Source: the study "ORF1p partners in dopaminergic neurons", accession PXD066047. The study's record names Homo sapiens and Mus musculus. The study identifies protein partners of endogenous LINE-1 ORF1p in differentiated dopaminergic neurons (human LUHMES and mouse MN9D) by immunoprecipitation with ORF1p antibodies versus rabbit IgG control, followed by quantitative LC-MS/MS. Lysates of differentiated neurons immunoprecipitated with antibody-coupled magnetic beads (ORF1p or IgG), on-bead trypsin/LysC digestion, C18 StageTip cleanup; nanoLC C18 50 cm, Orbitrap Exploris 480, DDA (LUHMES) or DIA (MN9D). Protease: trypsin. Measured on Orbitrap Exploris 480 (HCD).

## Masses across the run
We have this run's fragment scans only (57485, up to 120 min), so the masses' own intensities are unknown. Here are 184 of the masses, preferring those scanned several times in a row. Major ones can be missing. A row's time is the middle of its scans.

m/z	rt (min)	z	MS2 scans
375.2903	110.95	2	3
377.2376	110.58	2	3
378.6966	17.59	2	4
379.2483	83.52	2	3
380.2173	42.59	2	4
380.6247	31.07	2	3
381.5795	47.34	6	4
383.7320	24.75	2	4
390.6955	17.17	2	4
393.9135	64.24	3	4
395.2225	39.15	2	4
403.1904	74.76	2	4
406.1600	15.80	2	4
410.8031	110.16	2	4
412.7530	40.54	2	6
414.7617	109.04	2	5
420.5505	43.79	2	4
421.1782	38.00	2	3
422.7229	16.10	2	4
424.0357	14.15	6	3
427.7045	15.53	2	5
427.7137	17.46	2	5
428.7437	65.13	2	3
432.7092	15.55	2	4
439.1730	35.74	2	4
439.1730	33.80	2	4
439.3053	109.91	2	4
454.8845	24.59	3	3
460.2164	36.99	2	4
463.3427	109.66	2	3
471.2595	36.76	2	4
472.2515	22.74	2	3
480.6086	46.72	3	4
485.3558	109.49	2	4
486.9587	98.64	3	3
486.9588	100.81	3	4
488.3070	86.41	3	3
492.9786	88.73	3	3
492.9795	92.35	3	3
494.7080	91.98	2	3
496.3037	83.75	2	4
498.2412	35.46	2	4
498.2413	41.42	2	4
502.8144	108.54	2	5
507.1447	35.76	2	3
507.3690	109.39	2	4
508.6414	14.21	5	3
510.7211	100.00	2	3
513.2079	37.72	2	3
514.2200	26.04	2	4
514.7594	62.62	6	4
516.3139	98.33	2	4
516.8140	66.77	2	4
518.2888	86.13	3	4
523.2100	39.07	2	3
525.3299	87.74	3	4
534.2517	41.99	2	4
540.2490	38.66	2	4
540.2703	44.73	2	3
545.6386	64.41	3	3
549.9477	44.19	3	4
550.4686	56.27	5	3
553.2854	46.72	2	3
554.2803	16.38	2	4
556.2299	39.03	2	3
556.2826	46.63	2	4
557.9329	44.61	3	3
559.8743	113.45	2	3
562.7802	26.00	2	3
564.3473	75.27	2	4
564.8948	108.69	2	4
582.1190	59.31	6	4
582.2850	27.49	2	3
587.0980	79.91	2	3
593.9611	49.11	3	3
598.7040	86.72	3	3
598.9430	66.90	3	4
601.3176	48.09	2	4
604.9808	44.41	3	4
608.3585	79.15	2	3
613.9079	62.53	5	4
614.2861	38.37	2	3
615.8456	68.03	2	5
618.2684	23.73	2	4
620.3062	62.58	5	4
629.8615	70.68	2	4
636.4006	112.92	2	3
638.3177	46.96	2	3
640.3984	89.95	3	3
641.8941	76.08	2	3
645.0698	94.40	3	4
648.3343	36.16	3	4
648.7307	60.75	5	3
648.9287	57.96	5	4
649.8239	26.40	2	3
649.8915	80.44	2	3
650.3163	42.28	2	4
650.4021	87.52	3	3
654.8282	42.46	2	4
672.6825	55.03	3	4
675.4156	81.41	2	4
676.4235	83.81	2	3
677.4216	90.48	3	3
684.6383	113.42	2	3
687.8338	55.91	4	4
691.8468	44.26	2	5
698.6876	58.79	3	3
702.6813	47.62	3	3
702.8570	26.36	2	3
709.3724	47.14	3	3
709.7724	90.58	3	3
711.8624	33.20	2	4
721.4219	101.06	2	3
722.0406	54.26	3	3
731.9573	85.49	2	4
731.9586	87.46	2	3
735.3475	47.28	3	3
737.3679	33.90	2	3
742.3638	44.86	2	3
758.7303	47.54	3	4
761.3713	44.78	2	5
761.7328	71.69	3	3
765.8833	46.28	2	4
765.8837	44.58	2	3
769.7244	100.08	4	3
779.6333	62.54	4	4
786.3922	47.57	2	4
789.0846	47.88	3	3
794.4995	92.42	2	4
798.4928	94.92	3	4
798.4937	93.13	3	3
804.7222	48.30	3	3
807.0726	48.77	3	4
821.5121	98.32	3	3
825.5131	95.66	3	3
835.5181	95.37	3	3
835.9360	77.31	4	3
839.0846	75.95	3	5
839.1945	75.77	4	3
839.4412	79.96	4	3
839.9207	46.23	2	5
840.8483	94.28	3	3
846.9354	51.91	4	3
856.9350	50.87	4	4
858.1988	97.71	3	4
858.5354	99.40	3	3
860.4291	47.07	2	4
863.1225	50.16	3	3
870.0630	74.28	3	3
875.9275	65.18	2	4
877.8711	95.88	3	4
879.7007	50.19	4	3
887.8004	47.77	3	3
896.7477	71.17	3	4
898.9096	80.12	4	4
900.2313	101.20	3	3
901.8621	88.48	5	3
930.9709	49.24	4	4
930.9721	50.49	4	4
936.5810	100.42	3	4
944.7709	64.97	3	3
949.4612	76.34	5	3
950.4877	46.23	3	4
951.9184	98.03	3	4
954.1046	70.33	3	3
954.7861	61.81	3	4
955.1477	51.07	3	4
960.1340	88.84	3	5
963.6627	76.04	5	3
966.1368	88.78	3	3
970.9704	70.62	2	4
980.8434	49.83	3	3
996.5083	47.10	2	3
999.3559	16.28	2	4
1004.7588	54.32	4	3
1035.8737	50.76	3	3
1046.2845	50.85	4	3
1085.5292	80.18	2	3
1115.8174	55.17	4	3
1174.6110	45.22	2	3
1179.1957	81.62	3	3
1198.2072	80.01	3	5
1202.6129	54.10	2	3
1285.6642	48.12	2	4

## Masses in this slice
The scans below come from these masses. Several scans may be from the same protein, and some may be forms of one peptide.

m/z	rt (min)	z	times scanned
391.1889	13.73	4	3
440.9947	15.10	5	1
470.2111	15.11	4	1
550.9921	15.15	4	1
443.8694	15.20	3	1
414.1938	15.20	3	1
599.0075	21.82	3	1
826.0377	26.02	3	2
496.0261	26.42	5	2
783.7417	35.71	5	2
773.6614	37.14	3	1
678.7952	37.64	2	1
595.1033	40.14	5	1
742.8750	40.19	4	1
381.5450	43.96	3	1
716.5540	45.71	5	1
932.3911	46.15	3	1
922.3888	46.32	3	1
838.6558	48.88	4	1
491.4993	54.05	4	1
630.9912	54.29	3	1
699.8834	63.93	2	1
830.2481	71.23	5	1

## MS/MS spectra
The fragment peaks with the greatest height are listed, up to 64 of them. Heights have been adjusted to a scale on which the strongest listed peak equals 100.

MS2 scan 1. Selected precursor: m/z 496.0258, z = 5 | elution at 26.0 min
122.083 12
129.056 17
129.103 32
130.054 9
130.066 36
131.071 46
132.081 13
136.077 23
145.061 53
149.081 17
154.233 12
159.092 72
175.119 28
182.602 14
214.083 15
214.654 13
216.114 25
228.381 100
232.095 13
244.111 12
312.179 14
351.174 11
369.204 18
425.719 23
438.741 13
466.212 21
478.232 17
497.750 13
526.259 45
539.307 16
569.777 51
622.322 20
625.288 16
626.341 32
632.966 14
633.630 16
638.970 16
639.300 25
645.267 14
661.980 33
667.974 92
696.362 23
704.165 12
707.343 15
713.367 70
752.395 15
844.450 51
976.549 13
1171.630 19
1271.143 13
Candidate: SGSGWSSSRGPYESGSGHSSGLGHR (prob. 99%)
Source protein: Hornerin (HRNR, Q86YZ3), a common contaminant
Identified fragments: 136.08 = Y immonium, 145.06 = b2, 159.09 = W immonium, 175.12 = y1, 214.08 = b3-H2O, 216.11 = int(GW-CO), 232.10 = b3, 244.11 = int(GW), 312.18 = y2, 351.17 = y11+++, 369.20 = y3, 425.72 = y8++, 466.21 = b10-H2O++, 497.75 = y10++, 526.26 = y11++, 539.31 = y5, 569.78 = y12++, 625.29 = y13-H2O++, 626.34 = y6, 638.97 = y19+++, 639.30 = y19+++ M+1, 667.97 = y20+++, 713.37 = y7

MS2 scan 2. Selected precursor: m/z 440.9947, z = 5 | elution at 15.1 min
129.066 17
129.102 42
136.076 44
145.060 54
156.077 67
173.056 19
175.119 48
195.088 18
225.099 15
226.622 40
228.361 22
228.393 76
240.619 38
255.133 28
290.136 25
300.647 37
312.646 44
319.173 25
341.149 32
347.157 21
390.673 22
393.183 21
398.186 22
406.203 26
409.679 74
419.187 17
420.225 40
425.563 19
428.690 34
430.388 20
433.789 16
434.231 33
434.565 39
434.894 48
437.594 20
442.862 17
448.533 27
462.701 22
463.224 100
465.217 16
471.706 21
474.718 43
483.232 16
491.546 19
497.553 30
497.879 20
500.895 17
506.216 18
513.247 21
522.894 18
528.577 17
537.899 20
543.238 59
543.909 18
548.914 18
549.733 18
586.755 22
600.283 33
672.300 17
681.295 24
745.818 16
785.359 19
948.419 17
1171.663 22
Candidate: GERHGSSSGSSSHYGQHGSGSR (prob. 99%)
Source protein: Hornerin (HRNR, Q86YZ3), a common contaminant
Identified fragments: 136.08 = Y immonium, 145.06 = int(GS), 175.12 = y1, 195.09 = int(HG), 225.10 = int(SH), 240.62 = b4++, 300.65 = y6++, 312.65 = b6++, 319.17 = y3, 347.16 = b7-H2O++, 390.67 = b8-H2O++, 393.18 = y8++, 406.20 = y4, 419.19 = b9-H2O++, 437.59 = prec-NH3^5, 462.70 = b10-H2O++, 463.22 = y5, 471.71 = b10++, 474.72 = y9++, 497.55 = y15+++, 506.22 = b11-H2O++, 543.24 = y10++, 549.73 = b12-H2O++, 586.76 = y11++, 600.28 = y6, 672.30 = y20+++, 745.82 = y15++, 785.36 = y8, 948.42 = y9

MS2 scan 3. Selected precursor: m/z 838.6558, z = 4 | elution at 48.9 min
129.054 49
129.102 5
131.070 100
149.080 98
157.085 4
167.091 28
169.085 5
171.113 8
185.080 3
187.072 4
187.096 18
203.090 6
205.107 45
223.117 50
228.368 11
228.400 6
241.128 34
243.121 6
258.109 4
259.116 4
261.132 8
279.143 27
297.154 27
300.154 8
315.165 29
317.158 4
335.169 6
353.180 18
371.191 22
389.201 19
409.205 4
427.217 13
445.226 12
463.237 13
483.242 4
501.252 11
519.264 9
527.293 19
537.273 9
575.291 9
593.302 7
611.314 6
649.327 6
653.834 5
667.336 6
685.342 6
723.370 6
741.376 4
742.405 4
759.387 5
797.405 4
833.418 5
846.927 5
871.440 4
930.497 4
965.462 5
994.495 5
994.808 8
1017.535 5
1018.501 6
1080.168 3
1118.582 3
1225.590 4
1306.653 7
Candidate: LGEASDSELADADKASVASEVSTTSSTSKPPTGR (prob. 90%)
Source protein: Centrosomal protein of 170 kDa (CEP170, Q5SW79)
Identified fragments: 171.11 = b2, 300.15 = b3, 353.18 = b4-H2O, 371.19 = b4, 527.29 = y5, 653.83 = y13++, 759.39 = y15-NH3++, 846.93 = y17++, 930.50 = y9, 965.46 = y29+++, 994.50 = y30+++, 1017.54 = y10, 1080.17 = y33+++, 1118.58 = y11, 1225.59 = y25++, 1306.65 = y13

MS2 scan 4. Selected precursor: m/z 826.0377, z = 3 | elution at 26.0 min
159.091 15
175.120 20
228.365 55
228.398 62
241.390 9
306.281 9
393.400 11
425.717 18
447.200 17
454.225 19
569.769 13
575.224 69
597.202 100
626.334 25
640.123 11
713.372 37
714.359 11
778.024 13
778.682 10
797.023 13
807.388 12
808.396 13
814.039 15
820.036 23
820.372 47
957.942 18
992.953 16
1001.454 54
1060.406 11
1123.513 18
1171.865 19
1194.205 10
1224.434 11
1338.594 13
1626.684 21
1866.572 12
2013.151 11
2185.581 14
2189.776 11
Same neutral mass as scan 1, at another charge and at about the same time. Shared peaks include that scan's y1, y6, y7, y8++ and y12++.
Candidate: SGSGWSSSRGPYESGSGHSSGLGHR (prob. 90%)
Source protein: Hornerin (HRNR, Q86YZ3), a common contaminant
Identified fragments: 159.09 = W immonium, 175.12 = y1, 425.72 = y8++, 454.23 = y9++, 569.77 = y12++, 626.33 = y6, 713.37 = y7, 778.02 = y23+++, 797.02 = y24+++, 820.04 = prec-H2O+++, 820.37 = prec-NH3+++, 957.94 = y19++, 992.95 = y20-NH3++, 1001.45 = y20++, 1338.59 = b13, 1626.68 = b17

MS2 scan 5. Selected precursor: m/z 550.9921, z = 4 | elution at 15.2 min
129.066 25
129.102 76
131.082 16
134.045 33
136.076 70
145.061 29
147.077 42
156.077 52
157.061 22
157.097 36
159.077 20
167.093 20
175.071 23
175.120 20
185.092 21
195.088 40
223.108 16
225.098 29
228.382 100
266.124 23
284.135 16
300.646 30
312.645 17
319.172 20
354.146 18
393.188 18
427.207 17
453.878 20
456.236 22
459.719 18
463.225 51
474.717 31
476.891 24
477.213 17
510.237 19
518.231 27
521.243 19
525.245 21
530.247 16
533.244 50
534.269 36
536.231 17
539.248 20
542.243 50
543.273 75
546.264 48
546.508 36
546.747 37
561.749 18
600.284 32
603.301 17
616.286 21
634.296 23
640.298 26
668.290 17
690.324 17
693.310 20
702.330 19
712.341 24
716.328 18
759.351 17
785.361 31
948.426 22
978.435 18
Same neutral mass as scan 2, at another charge and at about the same time. Recurring here: that scan's y3, y5, y6, y6++, y8, y8++, y9 and y9++.
Candidate: GERHGSSSGSSSHYGQHGSGSR (prob. 90%)
Source protein: Hornerin (HRNR, Q86YZ3), a common contaminant
Identified fragments: 136.08 = Y immonium, 159.08 = a2, 175.12 = y1, 223.11 = y5-H2O++, 300.65 = y6++, 312.65 = b6++, 319.17 = y3, 393.19 = y8++, 463.23 = y5, 474.72 = y9++, 600.28 = y6, 693.31 = b7-H2O, 785.36 = y8, 948.43 = y9

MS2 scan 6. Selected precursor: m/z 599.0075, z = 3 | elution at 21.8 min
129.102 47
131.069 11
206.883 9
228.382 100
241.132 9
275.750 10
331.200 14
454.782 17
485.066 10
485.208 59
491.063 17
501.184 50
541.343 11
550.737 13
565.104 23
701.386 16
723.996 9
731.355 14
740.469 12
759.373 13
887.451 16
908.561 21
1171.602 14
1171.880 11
Candidate: ADSRESLKPAAKPLPSK (prob. 90%)
Source protein: Microtubule-associated protein 1B (MAP1B, P46821)
Identified fragments: 129.10 = y1-H2O, 331.20 = y3, 454.78 = y9++, 541.34 = y5, 740.47 = y7, 759.37 = b7, 887.45 = b8, 908.56 = y9

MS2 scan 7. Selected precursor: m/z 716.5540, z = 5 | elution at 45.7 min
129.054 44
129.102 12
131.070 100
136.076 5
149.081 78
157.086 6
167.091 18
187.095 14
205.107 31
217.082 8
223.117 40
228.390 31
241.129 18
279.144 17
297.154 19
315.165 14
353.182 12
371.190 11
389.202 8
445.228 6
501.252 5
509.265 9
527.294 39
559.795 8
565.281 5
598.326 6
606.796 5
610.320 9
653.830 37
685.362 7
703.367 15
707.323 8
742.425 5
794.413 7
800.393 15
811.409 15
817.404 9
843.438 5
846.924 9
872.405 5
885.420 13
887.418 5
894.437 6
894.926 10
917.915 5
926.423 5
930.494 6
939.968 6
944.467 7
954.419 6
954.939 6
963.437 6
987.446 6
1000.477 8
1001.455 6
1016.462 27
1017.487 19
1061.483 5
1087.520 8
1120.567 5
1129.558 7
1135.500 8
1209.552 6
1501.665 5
Relative to scan 3, the neutral mass is about 227.14 Da heavier. The peaks in common include that scan's y9, y13++ and y17++. Moved by the same mass: that scan's b3 to 527.29 (b5 here), b4 to 598.33 (b6 here).
Candidate: ARLGEASDSELADADKASVASEVSTTSSTSKPPTGR (prob. 99%)
Source protein: Centrosomal protein of 170 kDa (CEP170, Q5SW79)
Identified fragments: 315.17 = int(ADK), 353.18 = int(PPTG), 371.19 = int(LGEA), 389.20 = int(VSTT), 509.27 = y10++, 527.29 = b5, 559.80 = y11++, 565.28 = b11++, 598.33 = b6, 610.32 = y12++, 653.83 = y13++, 685.36 = b7, 703.37 = y14++, 742.43 = y7, 800.39 = b8, 811.41 = y16++, 817.40 = y25+++, 846.92 = y17++, 885.42 = b18-H2O++, 887.42 = b9, 894.44 = b18++, 930.49 = y9, 939.97 = y19++, 1016.46 = b10, 1087.52 = b22++, 1129.56 = b11, 1501.67 = b15

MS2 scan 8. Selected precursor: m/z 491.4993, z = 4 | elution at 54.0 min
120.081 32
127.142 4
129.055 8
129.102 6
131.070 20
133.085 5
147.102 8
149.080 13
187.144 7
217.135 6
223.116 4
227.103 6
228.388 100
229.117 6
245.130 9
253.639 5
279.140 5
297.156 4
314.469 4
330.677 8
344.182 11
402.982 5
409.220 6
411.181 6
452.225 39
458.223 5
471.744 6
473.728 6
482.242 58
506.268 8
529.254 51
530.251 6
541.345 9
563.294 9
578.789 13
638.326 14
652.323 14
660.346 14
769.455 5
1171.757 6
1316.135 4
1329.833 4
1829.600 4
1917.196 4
Candidate: DAGREGLRSDVFPGPSFR (prob. 90%)
Source protein: SURP and G-patch domain-containing protein 2 (SUGP2, Q8IX01)
Identified fragments: 120.08 = F immonium, 245.13 = y4-NH3++, 253.64 = y4++, 330.68 = y6++, 409.22 = y3, 471.74 = b9++, 506.27 = y4, 529.25 = b10++, 563.29 = y5, 578.79 = b11++, 652.32 = b12++, 660.35 = y6

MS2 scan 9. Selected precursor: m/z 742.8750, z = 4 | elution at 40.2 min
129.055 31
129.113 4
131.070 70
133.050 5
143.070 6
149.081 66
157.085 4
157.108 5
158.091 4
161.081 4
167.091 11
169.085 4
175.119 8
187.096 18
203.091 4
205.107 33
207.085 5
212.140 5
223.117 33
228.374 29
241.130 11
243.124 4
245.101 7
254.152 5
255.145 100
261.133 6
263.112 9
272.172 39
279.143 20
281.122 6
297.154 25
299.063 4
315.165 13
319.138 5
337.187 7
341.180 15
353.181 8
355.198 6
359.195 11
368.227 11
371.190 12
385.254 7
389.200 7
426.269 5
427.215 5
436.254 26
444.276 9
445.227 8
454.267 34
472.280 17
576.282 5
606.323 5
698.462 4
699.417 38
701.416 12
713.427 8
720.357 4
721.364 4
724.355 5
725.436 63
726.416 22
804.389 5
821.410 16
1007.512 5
Candidate: LSADKLSSNHYKYPASAQSVTNTSSVGR (prob. 60%)
Source protein: Isoform 2 of Actin filament-associated protein 1 (AFAP1, Q8N556-2), if the peptide is right
Identified fragments: 129.11 = R immonium, 157.11 = y1-H2O, 158.09 = y1-NH3, 175.12 = y1, 254.15 = b3-H2O, 606.32 = y6, 720.36 = y7, 804.39 = y8-NH3, 821.41 = y8, 1007.51 = y10

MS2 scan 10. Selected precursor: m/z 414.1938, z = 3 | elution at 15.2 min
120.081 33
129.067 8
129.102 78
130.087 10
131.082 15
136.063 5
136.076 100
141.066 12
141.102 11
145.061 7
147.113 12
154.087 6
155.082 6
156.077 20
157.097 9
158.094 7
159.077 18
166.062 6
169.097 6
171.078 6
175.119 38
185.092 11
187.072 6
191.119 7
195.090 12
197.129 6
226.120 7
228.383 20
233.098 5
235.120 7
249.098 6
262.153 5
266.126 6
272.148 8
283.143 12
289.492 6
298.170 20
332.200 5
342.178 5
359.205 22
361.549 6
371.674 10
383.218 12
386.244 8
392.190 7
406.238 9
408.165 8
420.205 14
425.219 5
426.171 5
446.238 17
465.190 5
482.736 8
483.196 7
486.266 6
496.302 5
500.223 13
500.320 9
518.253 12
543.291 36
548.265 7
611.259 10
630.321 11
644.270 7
Candidate: HGSGSGQSPSPSR (prob. 99%)
Source protein: Hornerin (HRNR, Q86YZ3), a common contaminant
Identified fragments: 158.09 = y1-NH3, 175.12 = y1, 195.09 = b2, 233.10 = b6-H2O++, 262.15 = y2, 272.15 = y5++, 342.18 = y3-NH3, 359.21 = y3, 408.17 = b5-H2O, 426.17 = b5, 446.24 = y4, 465.19 = b6-H2O, 483.20 = b6, 543.29 = y5, 611.26 = b7, 630.32 = y6

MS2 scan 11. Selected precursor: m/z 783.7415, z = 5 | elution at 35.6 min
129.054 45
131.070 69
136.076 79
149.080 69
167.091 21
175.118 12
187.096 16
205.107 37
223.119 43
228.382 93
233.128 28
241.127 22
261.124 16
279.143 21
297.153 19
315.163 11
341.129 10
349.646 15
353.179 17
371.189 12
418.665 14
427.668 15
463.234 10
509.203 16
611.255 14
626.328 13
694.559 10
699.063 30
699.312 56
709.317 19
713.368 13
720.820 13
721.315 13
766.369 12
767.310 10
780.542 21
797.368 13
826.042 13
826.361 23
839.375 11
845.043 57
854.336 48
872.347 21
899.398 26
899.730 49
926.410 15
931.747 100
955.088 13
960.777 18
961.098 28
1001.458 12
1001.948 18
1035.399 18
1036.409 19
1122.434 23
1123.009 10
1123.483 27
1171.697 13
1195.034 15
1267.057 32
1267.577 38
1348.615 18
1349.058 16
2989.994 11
Compared with scan 1, the neutral mass is about 1438.58 Da heavier. Recurring here: scan 1's y1, y6 and y7.
Candidate: HGSGSGQSSSYSPYGSGSGWSSSRGPYESGSGHSSGLGHR (prob. 90%)
Source protein: Hornerin (HRNR, Q86YZ3), a common contaminant
Identified fragments: 136.08 = Y immonium, 167.09 = a2, 175.12 = y1, 233.13 = y4-NH3++, 261.12 = int(PY), 315.16 = int(SGLG), 341.13 = b8-NH3++, 349.65 = b8++, 427.67 = b10-H2O++, 509.20 = b11-H2O++, 611.26 = b7, 626.33 = y6, 713.37 = y7, 767.31 = b9-H2O, 826.04 = y25+++, 845.04 = y26+++, 854.34 = b10-H2O, 872.35 = b10, 899.40 = y27+++, 899.73 = y27+++ M+1, 931.75 = y28+++, 1001.46 = y20++, 1035.40 = b11, 1036.41 = b11 M+1, 1122.43 = b12, 1123.01 = y22++, 1195.03 = y24++, 1267.06 = y26++, 1267.58 = y13

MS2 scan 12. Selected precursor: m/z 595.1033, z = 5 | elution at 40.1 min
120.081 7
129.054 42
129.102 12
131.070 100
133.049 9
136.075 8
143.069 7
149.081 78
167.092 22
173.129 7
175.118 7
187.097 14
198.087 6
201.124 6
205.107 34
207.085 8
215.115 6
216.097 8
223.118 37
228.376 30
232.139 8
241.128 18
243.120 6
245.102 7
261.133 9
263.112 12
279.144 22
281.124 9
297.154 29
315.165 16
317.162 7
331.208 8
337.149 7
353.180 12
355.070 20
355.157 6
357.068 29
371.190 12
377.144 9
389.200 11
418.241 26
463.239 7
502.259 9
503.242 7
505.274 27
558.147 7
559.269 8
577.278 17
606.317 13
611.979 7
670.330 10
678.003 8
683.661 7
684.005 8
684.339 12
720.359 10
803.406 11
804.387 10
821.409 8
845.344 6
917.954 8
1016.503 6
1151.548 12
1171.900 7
Candidate: LSADKLSSNHYKYPASAQSVTNTSSVGR isolated at M+3 (prob. 90%)
Source protein: Isoform 2 of Actin filament-associated protein 1 (AFAP1, Q8N556-2)
Identified fragments: 136.08 = Y immonium, 173.13 = a2, 175.12 = y1, 201.12 = b2, 215.12 = y2-NH3, 232.14 = y2, 331.21 = y3, 418.24 = y4, 505.27 = y5, 606.32 = y6, 611.98 = b17+++, 683.66 = b19+++, 720.36 = y7, 803.41 = y8-H2O, 804.39 = y8-NH3, 821.41 = y8, 1016.50 = b19-NH3++

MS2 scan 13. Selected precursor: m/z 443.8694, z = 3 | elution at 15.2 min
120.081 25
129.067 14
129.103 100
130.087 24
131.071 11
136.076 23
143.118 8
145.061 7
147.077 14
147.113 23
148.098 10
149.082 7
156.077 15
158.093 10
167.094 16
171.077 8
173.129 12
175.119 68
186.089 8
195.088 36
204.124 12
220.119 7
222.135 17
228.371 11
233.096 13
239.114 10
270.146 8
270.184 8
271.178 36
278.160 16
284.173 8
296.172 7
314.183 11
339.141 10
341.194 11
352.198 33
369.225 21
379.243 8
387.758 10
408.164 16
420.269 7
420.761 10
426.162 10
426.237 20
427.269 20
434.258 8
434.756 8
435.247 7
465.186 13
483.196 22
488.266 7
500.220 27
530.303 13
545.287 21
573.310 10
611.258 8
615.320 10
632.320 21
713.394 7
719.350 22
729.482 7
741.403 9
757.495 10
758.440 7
Candidate: HGSGSGQSSGFGHK (prob. 99%)
Source protein: Hornerin (HRNR, Q86YZ3), a common contaminant
Identified fragments: 120.08 = F immonium, 129.10 = y1-H2O, 130.09 = y1-NH3, 147.11 = y1, 167.09 = a2, 195.09 = b2, 233.10 = b6-H2O++, 284.17 = y2, 339.14 = b4, 341.19 = y3, 408.16 = b5-H2O, 465.19 = b6-H2O, 483.20 = b6, 488.27 = y4, 545.29 = y5, 611.26 = b7, 632.32 = y6, 719.35 = y7

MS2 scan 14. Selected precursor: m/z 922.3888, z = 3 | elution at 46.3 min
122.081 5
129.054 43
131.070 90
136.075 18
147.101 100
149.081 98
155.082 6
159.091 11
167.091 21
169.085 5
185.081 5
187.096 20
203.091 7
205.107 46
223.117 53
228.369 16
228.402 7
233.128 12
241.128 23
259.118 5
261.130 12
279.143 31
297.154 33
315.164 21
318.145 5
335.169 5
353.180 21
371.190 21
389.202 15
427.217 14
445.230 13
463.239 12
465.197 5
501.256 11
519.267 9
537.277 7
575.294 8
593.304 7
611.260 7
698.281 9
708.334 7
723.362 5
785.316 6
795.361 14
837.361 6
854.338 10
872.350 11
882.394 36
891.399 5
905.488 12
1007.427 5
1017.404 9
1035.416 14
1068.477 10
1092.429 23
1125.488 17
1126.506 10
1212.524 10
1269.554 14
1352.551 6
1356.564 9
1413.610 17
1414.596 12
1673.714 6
Candidate: HGSGSGQSSSYGPYGSGSGWSSSRGPYE (prob. 99%)
Source protein: Hornerin (HRNR, Q86YZ3), a common contaminant
Identified fragments: 136.08 = Y immonium, 159.09 = W immonium, 167.09 = a2, 318.15 = int(YGP), 465.20 = y4, 611.26 = b7, 698.28 = b8, 708.33 = y6, 785.32 = b9, 795.36 = y7, 837.36 = y16++, 854.34 = b10-H2O, 872.35 = b10, 882.39 = y8, 1017.40 = b11-H2O, 1035.42 = b11, 1068.48 = y9, 1092.43 = b12, 1125.49 = y10, 1212.52 = y11, 1269.55 = y12, 1352.55 = b14, 1356.56 = y13, 1413.61 = y14, 1673.71 = y16

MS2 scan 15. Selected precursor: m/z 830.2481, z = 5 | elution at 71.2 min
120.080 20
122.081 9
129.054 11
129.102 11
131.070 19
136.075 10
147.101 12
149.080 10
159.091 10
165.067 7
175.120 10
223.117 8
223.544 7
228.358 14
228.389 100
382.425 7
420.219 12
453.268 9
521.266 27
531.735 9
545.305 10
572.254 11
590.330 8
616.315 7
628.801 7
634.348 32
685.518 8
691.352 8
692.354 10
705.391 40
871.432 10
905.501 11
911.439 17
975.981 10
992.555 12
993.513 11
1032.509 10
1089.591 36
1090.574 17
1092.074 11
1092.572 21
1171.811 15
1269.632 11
Candidate: QGSFTIEKPSPNIPIELIPHINKQTSSTPSSLALTSASR (prob. 60%)
Source protein: Centrosomal protein of 170 kDa (CEP170, Q5SW79), if the peptide is right
Identified fragments: 120.08 = F immonium, 175.12 = y1, 420.22 = y4, 453.27 = int(IPIE), 521.27 = y5, 545.31 = y11++, 616.32 = b6-H2O, 634.35 = y6, 691.35 = b13-H2O++, 705.39 = y7, 905.50 = y9, 992.56 = y10, 1089.59 = y11, 1092.07 = y21++, 1092.57 = y21++ M+1, 1269.63 = b12-NH3

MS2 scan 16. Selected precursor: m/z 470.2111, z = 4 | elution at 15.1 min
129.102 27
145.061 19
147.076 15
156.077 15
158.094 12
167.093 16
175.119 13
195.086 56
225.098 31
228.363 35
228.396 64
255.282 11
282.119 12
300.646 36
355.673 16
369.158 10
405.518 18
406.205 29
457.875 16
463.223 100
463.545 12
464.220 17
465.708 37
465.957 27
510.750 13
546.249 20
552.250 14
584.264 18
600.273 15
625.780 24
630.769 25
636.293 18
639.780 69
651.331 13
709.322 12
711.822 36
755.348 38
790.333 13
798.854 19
Candidate: HGSSSGSSSRYGQHGSGSR (prob. 99%)
Source protein: Hornerin (HRNR, Q86YZ3), a common contaminant
Identified fragments: 145.06 = int(GS), 158.09 = y1-NH3, 167.09 = a2, 175.12 = y1, 195.09 = b2, 282.12 = b3, 300.65 = y6++, 355.67 = y7-H2O++, 369.16 = b4, 406.21 = y4, 463.22 = y5, 465.71 = b10++, 465.96 = prec-NH3++++, 600.27 = y6, 630.77 = b13-H2O++, 639.78 = b13++, 711.82 = y14++, 755.35 = y15++, 790.33 = y16-NH3++, 798.85 = y16++

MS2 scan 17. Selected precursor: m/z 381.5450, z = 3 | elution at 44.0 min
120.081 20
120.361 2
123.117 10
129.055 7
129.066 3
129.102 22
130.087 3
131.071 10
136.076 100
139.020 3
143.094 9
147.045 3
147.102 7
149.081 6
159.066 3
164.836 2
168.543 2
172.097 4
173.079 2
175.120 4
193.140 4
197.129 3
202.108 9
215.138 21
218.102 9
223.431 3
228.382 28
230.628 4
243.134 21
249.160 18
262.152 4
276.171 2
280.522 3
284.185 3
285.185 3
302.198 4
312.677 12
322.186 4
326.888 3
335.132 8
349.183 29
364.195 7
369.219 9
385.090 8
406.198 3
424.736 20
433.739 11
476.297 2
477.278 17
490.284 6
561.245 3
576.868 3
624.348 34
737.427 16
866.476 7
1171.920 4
Candidate: YIEIFKSSR (prob. 99%)
Source protein: Heterogeneous nuclear ribonucleoprotein H (HNRNPH1, P31943) (or a close relative)
Identified fragments: 120.08 = F immonium, 136.08 = Y immonium, 175.12 = y1, 215.14 = int(IE-CO), 230.63 = y4-NH3++, 243.13 = int(IE), 249.16 = a2, 262.15 = y2, 276.17 = int(FK), 312.68 = y5++, 349.18 = y3, 369.22 = y6++, 406.20 = b3, 424.74 = y7-H2O++, 433.74 = y7++, 477.28 = y4, 490.28 = y8++, 624.35 = y5, 737.43 = y6, 866.48 = y7

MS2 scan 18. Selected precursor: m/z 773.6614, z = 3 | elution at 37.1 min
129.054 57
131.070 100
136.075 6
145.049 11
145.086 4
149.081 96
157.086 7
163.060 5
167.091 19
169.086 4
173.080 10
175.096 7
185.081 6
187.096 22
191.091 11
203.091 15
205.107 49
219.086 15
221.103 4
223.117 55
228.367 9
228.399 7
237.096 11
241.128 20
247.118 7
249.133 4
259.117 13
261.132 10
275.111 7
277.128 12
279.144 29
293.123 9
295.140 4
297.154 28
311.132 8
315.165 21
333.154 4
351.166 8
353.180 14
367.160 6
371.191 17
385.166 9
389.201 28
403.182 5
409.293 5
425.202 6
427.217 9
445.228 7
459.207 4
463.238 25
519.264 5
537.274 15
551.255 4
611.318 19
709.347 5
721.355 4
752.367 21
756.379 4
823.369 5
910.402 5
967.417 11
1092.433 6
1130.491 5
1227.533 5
Compared with scan 14, this peptide measures about 446.18 Da lighter. The peaks in common include scan 14's b12. Moved by the same mass: that scan's y12 to 823.37 (y8 here), y13 to 910.40 (y9 here), y14 to 967.42 (y10 here), y16 to 1227.53 (y12 here).
Candidate: HGSGSGQSSSYGPYGSGSGWSSSR (prob. 90%)
Source protein: Hornerin (HRNR, Q86YZ3), a common contaminant
Identified fragments: 136.08 = Y immonium, 167.09 = a2, 175.10 = y3++, 403.18 = y8-H2O++, 823.37 = y8, 910.40 = y9, 967.42 = y10, 1092.43 = b12, 1130.49 = y11, 1227.53 = y12

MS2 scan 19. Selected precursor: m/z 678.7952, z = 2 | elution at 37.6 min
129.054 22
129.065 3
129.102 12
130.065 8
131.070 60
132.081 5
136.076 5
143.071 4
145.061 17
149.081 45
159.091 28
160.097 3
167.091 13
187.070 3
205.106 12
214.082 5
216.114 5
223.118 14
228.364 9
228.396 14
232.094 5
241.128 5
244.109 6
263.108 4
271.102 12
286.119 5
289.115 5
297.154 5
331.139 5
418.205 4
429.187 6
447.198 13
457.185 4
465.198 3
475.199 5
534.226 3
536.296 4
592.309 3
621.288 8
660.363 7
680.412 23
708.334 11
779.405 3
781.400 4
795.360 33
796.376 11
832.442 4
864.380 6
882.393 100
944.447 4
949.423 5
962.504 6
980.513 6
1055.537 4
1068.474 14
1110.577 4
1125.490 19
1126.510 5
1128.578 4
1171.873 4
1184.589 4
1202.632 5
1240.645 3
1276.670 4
Against scan 14, the neutral mass is about 1408.57 Da lighter. The peaks in common include scan 14's y4, y6, y7, y8, y9 and y10.
Candidate: SGSGWSSSRGPYE (prob. 99%)
Source protein: Hornerin (HRNR, Q86YZ3), a common contaminant
Identified fragments: 136.08 = Y immonium, 145.06 = b2, 159.09 = W immonium, 160.10 = W immonium M+1, 214.08 = b3-H2O, 216.11 = int(GW-CO), 232.09 = b3, 244.11 = int(GW), 271.10 = b4-H2O, 289.12 = b4, 331.14 = int(SGW), 418.21 = int(SSSR), 447.20 = a5, 457.19 = b5-H2O, 465.20 = y4, 475.20 = b5, 621.29 = y5, 708.33 = y6, 795.36 = y7, 864.38 = y8-H2O, 882.39 = y8, 949.42 = b10, 1068.47 = y9, 1125.49 = y10

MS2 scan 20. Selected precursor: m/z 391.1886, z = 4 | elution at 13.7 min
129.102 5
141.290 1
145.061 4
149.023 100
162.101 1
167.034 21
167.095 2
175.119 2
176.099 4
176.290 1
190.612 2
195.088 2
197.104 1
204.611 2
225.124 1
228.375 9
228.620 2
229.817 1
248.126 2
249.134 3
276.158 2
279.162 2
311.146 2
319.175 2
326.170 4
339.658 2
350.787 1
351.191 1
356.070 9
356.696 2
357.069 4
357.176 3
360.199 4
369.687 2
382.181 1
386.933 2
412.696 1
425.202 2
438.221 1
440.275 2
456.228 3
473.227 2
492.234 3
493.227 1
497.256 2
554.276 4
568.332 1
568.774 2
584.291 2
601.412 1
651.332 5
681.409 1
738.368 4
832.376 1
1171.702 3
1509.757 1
Candidate: GRHGSGSGQSPGHGQR (prob. 99%)
Source protein: Hornerin (HRNR, Q86YZ3), a common contaminant
Identified fragments: 167.10 = b3-H2O++, 175.12 = y1, 176.10 = b3++, 197.10 = b2-NH3, 204.61 = b4++, 248.13 = b5++, 249.13 = y4++, 311.15 = b7-H2O++, 326.17 = y6++, 339.66 = b8-H2O++, 351.19 = b3, 360.20 = y3, 369.69 = y7++, 386.93 = prec-NH3++++, 412.70 = b9++, 425.20 = y8-NH3++, 438.22 = int(RHGS), 497.26 = y4, 554.28 = y5, 568.77 = y12-H2O++, 651.33 = y6, 738.37 = y7

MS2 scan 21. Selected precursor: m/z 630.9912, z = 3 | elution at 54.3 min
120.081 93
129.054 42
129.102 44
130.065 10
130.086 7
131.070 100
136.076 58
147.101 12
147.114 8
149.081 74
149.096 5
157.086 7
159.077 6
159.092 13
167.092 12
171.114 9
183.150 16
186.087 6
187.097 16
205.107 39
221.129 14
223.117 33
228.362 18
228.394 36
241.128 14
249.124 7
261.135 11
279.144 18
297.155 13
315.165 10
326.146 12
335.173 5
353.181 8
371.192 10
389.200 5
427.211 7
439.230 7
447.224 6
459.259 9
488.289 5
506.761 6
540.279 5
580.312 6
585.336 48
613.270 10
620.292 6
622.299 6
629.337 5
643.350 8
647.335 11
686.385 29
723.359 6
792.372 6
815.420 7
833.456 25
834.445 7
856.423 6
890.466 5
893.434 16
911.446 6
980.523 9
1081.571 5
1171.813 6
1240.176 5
Candidate: STKTGTAYTFFTPNNIK (prob. 99%)
Source protein: Probable ATP-dependent RNA helicase DDX5 (DDX5, P17844)
Identified fragments: 120.08 = F immonium, 129.10 = y1-H2O, 130.09 = y1-NH3, 136.08 = Y immonium, 147.11 = y1, 159.09 = b3++, 315.17 = b7-H2O++, 326.15 = int(PNN), 439.23 = int(PNNI), 447.22 = b9-H2O++, 488.29 = y4, 585.34 = y5, 629.34 = b7-H2O, 647.34 = b7, 686.39 = y6, 833.46 = y7, 893.43 = b9-H2O, 911.45 = b9, 980.52 = y8, 1081.57 = y9

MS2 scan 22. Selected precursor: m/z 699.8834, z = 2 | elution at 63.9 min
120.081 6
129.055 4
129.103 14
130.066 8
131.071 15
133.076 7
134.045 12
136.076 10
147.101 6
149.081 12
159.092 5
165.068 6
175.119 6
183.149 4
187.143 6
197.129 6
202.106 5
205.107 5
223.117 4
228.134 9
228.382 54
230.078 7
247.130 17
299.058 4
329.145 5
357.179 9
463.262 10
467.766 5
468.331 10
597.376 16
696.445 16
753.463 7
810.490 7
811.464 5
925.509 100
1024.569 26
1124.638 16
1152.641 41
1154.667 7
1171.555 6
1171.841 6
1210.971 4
Candidate: VRLVEVGGDVQLD (prob. 99%)
Source protein: Galectin-7 (LGALS7, P47929)
Identified fragments: 134.05 = y1, 228.13 = int(VQ), 230.08 = int(GGD), 247.13 = y2, 329.15 = int(VGGD), 357.18 = y3-H2O, 463.26 = b9++, 468.33 = b4, 597.38 = b5, 696.45 = b6, 753.46 = b7, 810.49 = b8, 925.51 = b9, 1024.57 = b10, 1152.64 = b11

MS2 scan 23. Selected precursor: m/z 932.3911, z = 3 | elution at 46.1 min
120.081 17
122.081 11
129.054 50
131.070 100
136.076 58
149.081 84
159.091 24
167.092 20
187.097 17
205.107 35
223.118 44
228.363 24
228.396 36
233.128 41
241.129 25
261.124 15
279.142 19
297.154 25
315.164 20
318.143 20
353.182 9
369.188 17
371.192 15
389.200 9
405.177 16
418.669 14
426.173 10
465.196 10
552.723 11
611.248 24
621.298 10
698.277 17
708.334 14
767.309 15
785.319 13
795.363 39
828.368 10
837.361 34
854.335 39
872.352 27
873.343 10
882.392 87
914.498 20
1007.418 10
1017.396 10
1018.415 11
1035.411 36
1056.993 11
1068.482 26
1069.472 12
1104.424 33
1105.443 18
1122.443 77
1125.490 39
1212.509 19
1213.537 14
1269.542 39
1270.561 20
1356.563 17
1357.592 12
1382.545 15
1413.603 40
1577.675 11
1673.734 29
Against scan 11, the neutral mass is about 1119.52 Da lighter. The peaks in common include that scan's b7, b10, b11 and b12.
Candidate: HGSGSGQSSSYSPYGSGSGWSSSRGPYE (prob. 99%)
Source protein: Hornerin (HRNR, Q86YZ3), a common contaminant
Identified fragments: 136.08 = Y immonium, 159.09 = W immonium, 167.09 = a2, 233.13 = int(PY-CO), 261.12 = int(PY), 318.14 = int(PYG), 405.18 = int(SPYG), 426.17 = b5, 465.20 = y4, 552.72 = b12-H2O++, 611.25 = b7, 621.30 = y5, 698.28 = b8, 708.33 = y6, 767.31 = b9-H2O, 785.32 = b9, 795.36 = y7, 828.37 = y16-H2O++, 837.36 = y16++, 854.34 = b10-H2O, 872.35 = b10, 882.39 = y8, 1007.42 = a11, 1017.40 = b11-H2O, 1035.41 = b11, 1068.48 = y9, 1104.42 = b12-H2O, 1122.44 = b12, 1125.49 = y10, 1212.51 = y11, 1269.54 = y12, 1356.56 = y13, 1382.55 = b14, 1413.60 = y14, 1673.73 = y16

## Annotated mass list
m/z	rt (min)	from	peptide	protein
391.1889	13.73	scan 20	GRHGSGSGQSPGHGQR	HRNR, a contaminant
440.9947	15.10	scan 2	GERHGSSSGSSSHYGQHGSGSR	HRNR, a contaminant
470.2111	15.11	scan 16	HGSSSGSSSRYGQHGSGSR	HRNR, a contaminant
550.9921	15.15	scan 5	GERHGSSSGSSSHYGQHGSGSR	HRNR, a contaminant
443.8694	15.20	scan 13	HGSGSGQSSGFGHK	HRNR, a contaminant
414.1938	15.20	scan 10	HGSGSGQSPSPSR	HRNR, a contaminant
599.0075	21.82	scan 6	ADSRESLKPAAKPLPSK	MAP1B
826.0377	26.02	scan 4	SGSGWSSSRGPYESGSGHSSGLGHR	HRNR, a contaminant
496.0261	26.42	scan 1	SGSGWSSSRGPYESGSGHSSGLGHR	HRNR, a contaminant
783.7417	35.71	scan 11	HGSGSGQSSSYSPYGSGSGWSSSRGPYESGSGHSSGLGHR	HRNR, a contaminant
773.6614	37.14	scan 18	HGSGSGQSSSYGPYGSGSGWSSSR	HRNR, a contaminant
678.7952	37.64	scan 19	SGSGWSSSRGPYE	HRNR, a contaminant
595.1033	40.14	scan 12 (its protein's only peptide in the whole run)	LSADKLSSNHYKYPASAQSVTNTSSVGR isolated at M+3	AFAP1 (rests on one peptide)
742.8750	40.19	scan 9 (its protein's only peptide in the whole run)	LSADKLSSNHYKYPASAQSVTNTSSVGR (uncertain)	AFAP1, if the peptide is right (rests on one peptide)
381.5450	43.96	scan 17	YIEIFKSSR	HNRNPH1 (or a close relative)
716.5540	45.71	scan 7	ARLGEASDSELADADKASVASEVSTTSSTSKPPTGR	CEP170
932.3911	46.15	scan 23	HGSGSGQSSSYSPYGSGSGWSSSRGPYE	HRNR, a contaminant
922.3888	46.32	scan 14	HGSGSGQSSSYGPYGSGSGWSSSRGPYE	HRNR, a contaminant
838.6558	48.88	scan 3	LGEASDSELADADKASVASEVSTTSSTSKPPTGR	CEP170
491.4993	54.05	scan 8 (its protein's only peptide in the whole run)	DAGREGLRSDVFPGPSFR	SUGP2 (rests on one peptide)
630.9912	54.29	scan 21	STKTGTAYTFFTPNNIK	DDX5
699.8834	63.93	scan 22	VRLVEVGGDVQLD	LGALS7
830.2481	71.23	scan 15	QGSFTIEKPSPNIPIELIPHINKQTSSTPSSLALTSASR (uncertain)	CEP170, if the peptide is right

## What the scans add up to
- Scans 1, 2, 4, 5, 10, 11, 13, 14, 16, 18, 19, 20 and 23: 11 peptides of Hornerin (HRNR, Q86YZ3), a common contaminant. These scans cover residues 533-545, 881-896, 922-935, 1029-1053, 1206-1227, 1484-1511, 1954-1981, 2149-2167 and 2424-2463 of its 2850 residues.
- Scans 3 and 7: 2 peptides of Centrosomal protein of 170 kDa (CEP170, Q5SW79). These scans cover residues 1106-1141 of its 1584 residues. Scan 15 may belong here too.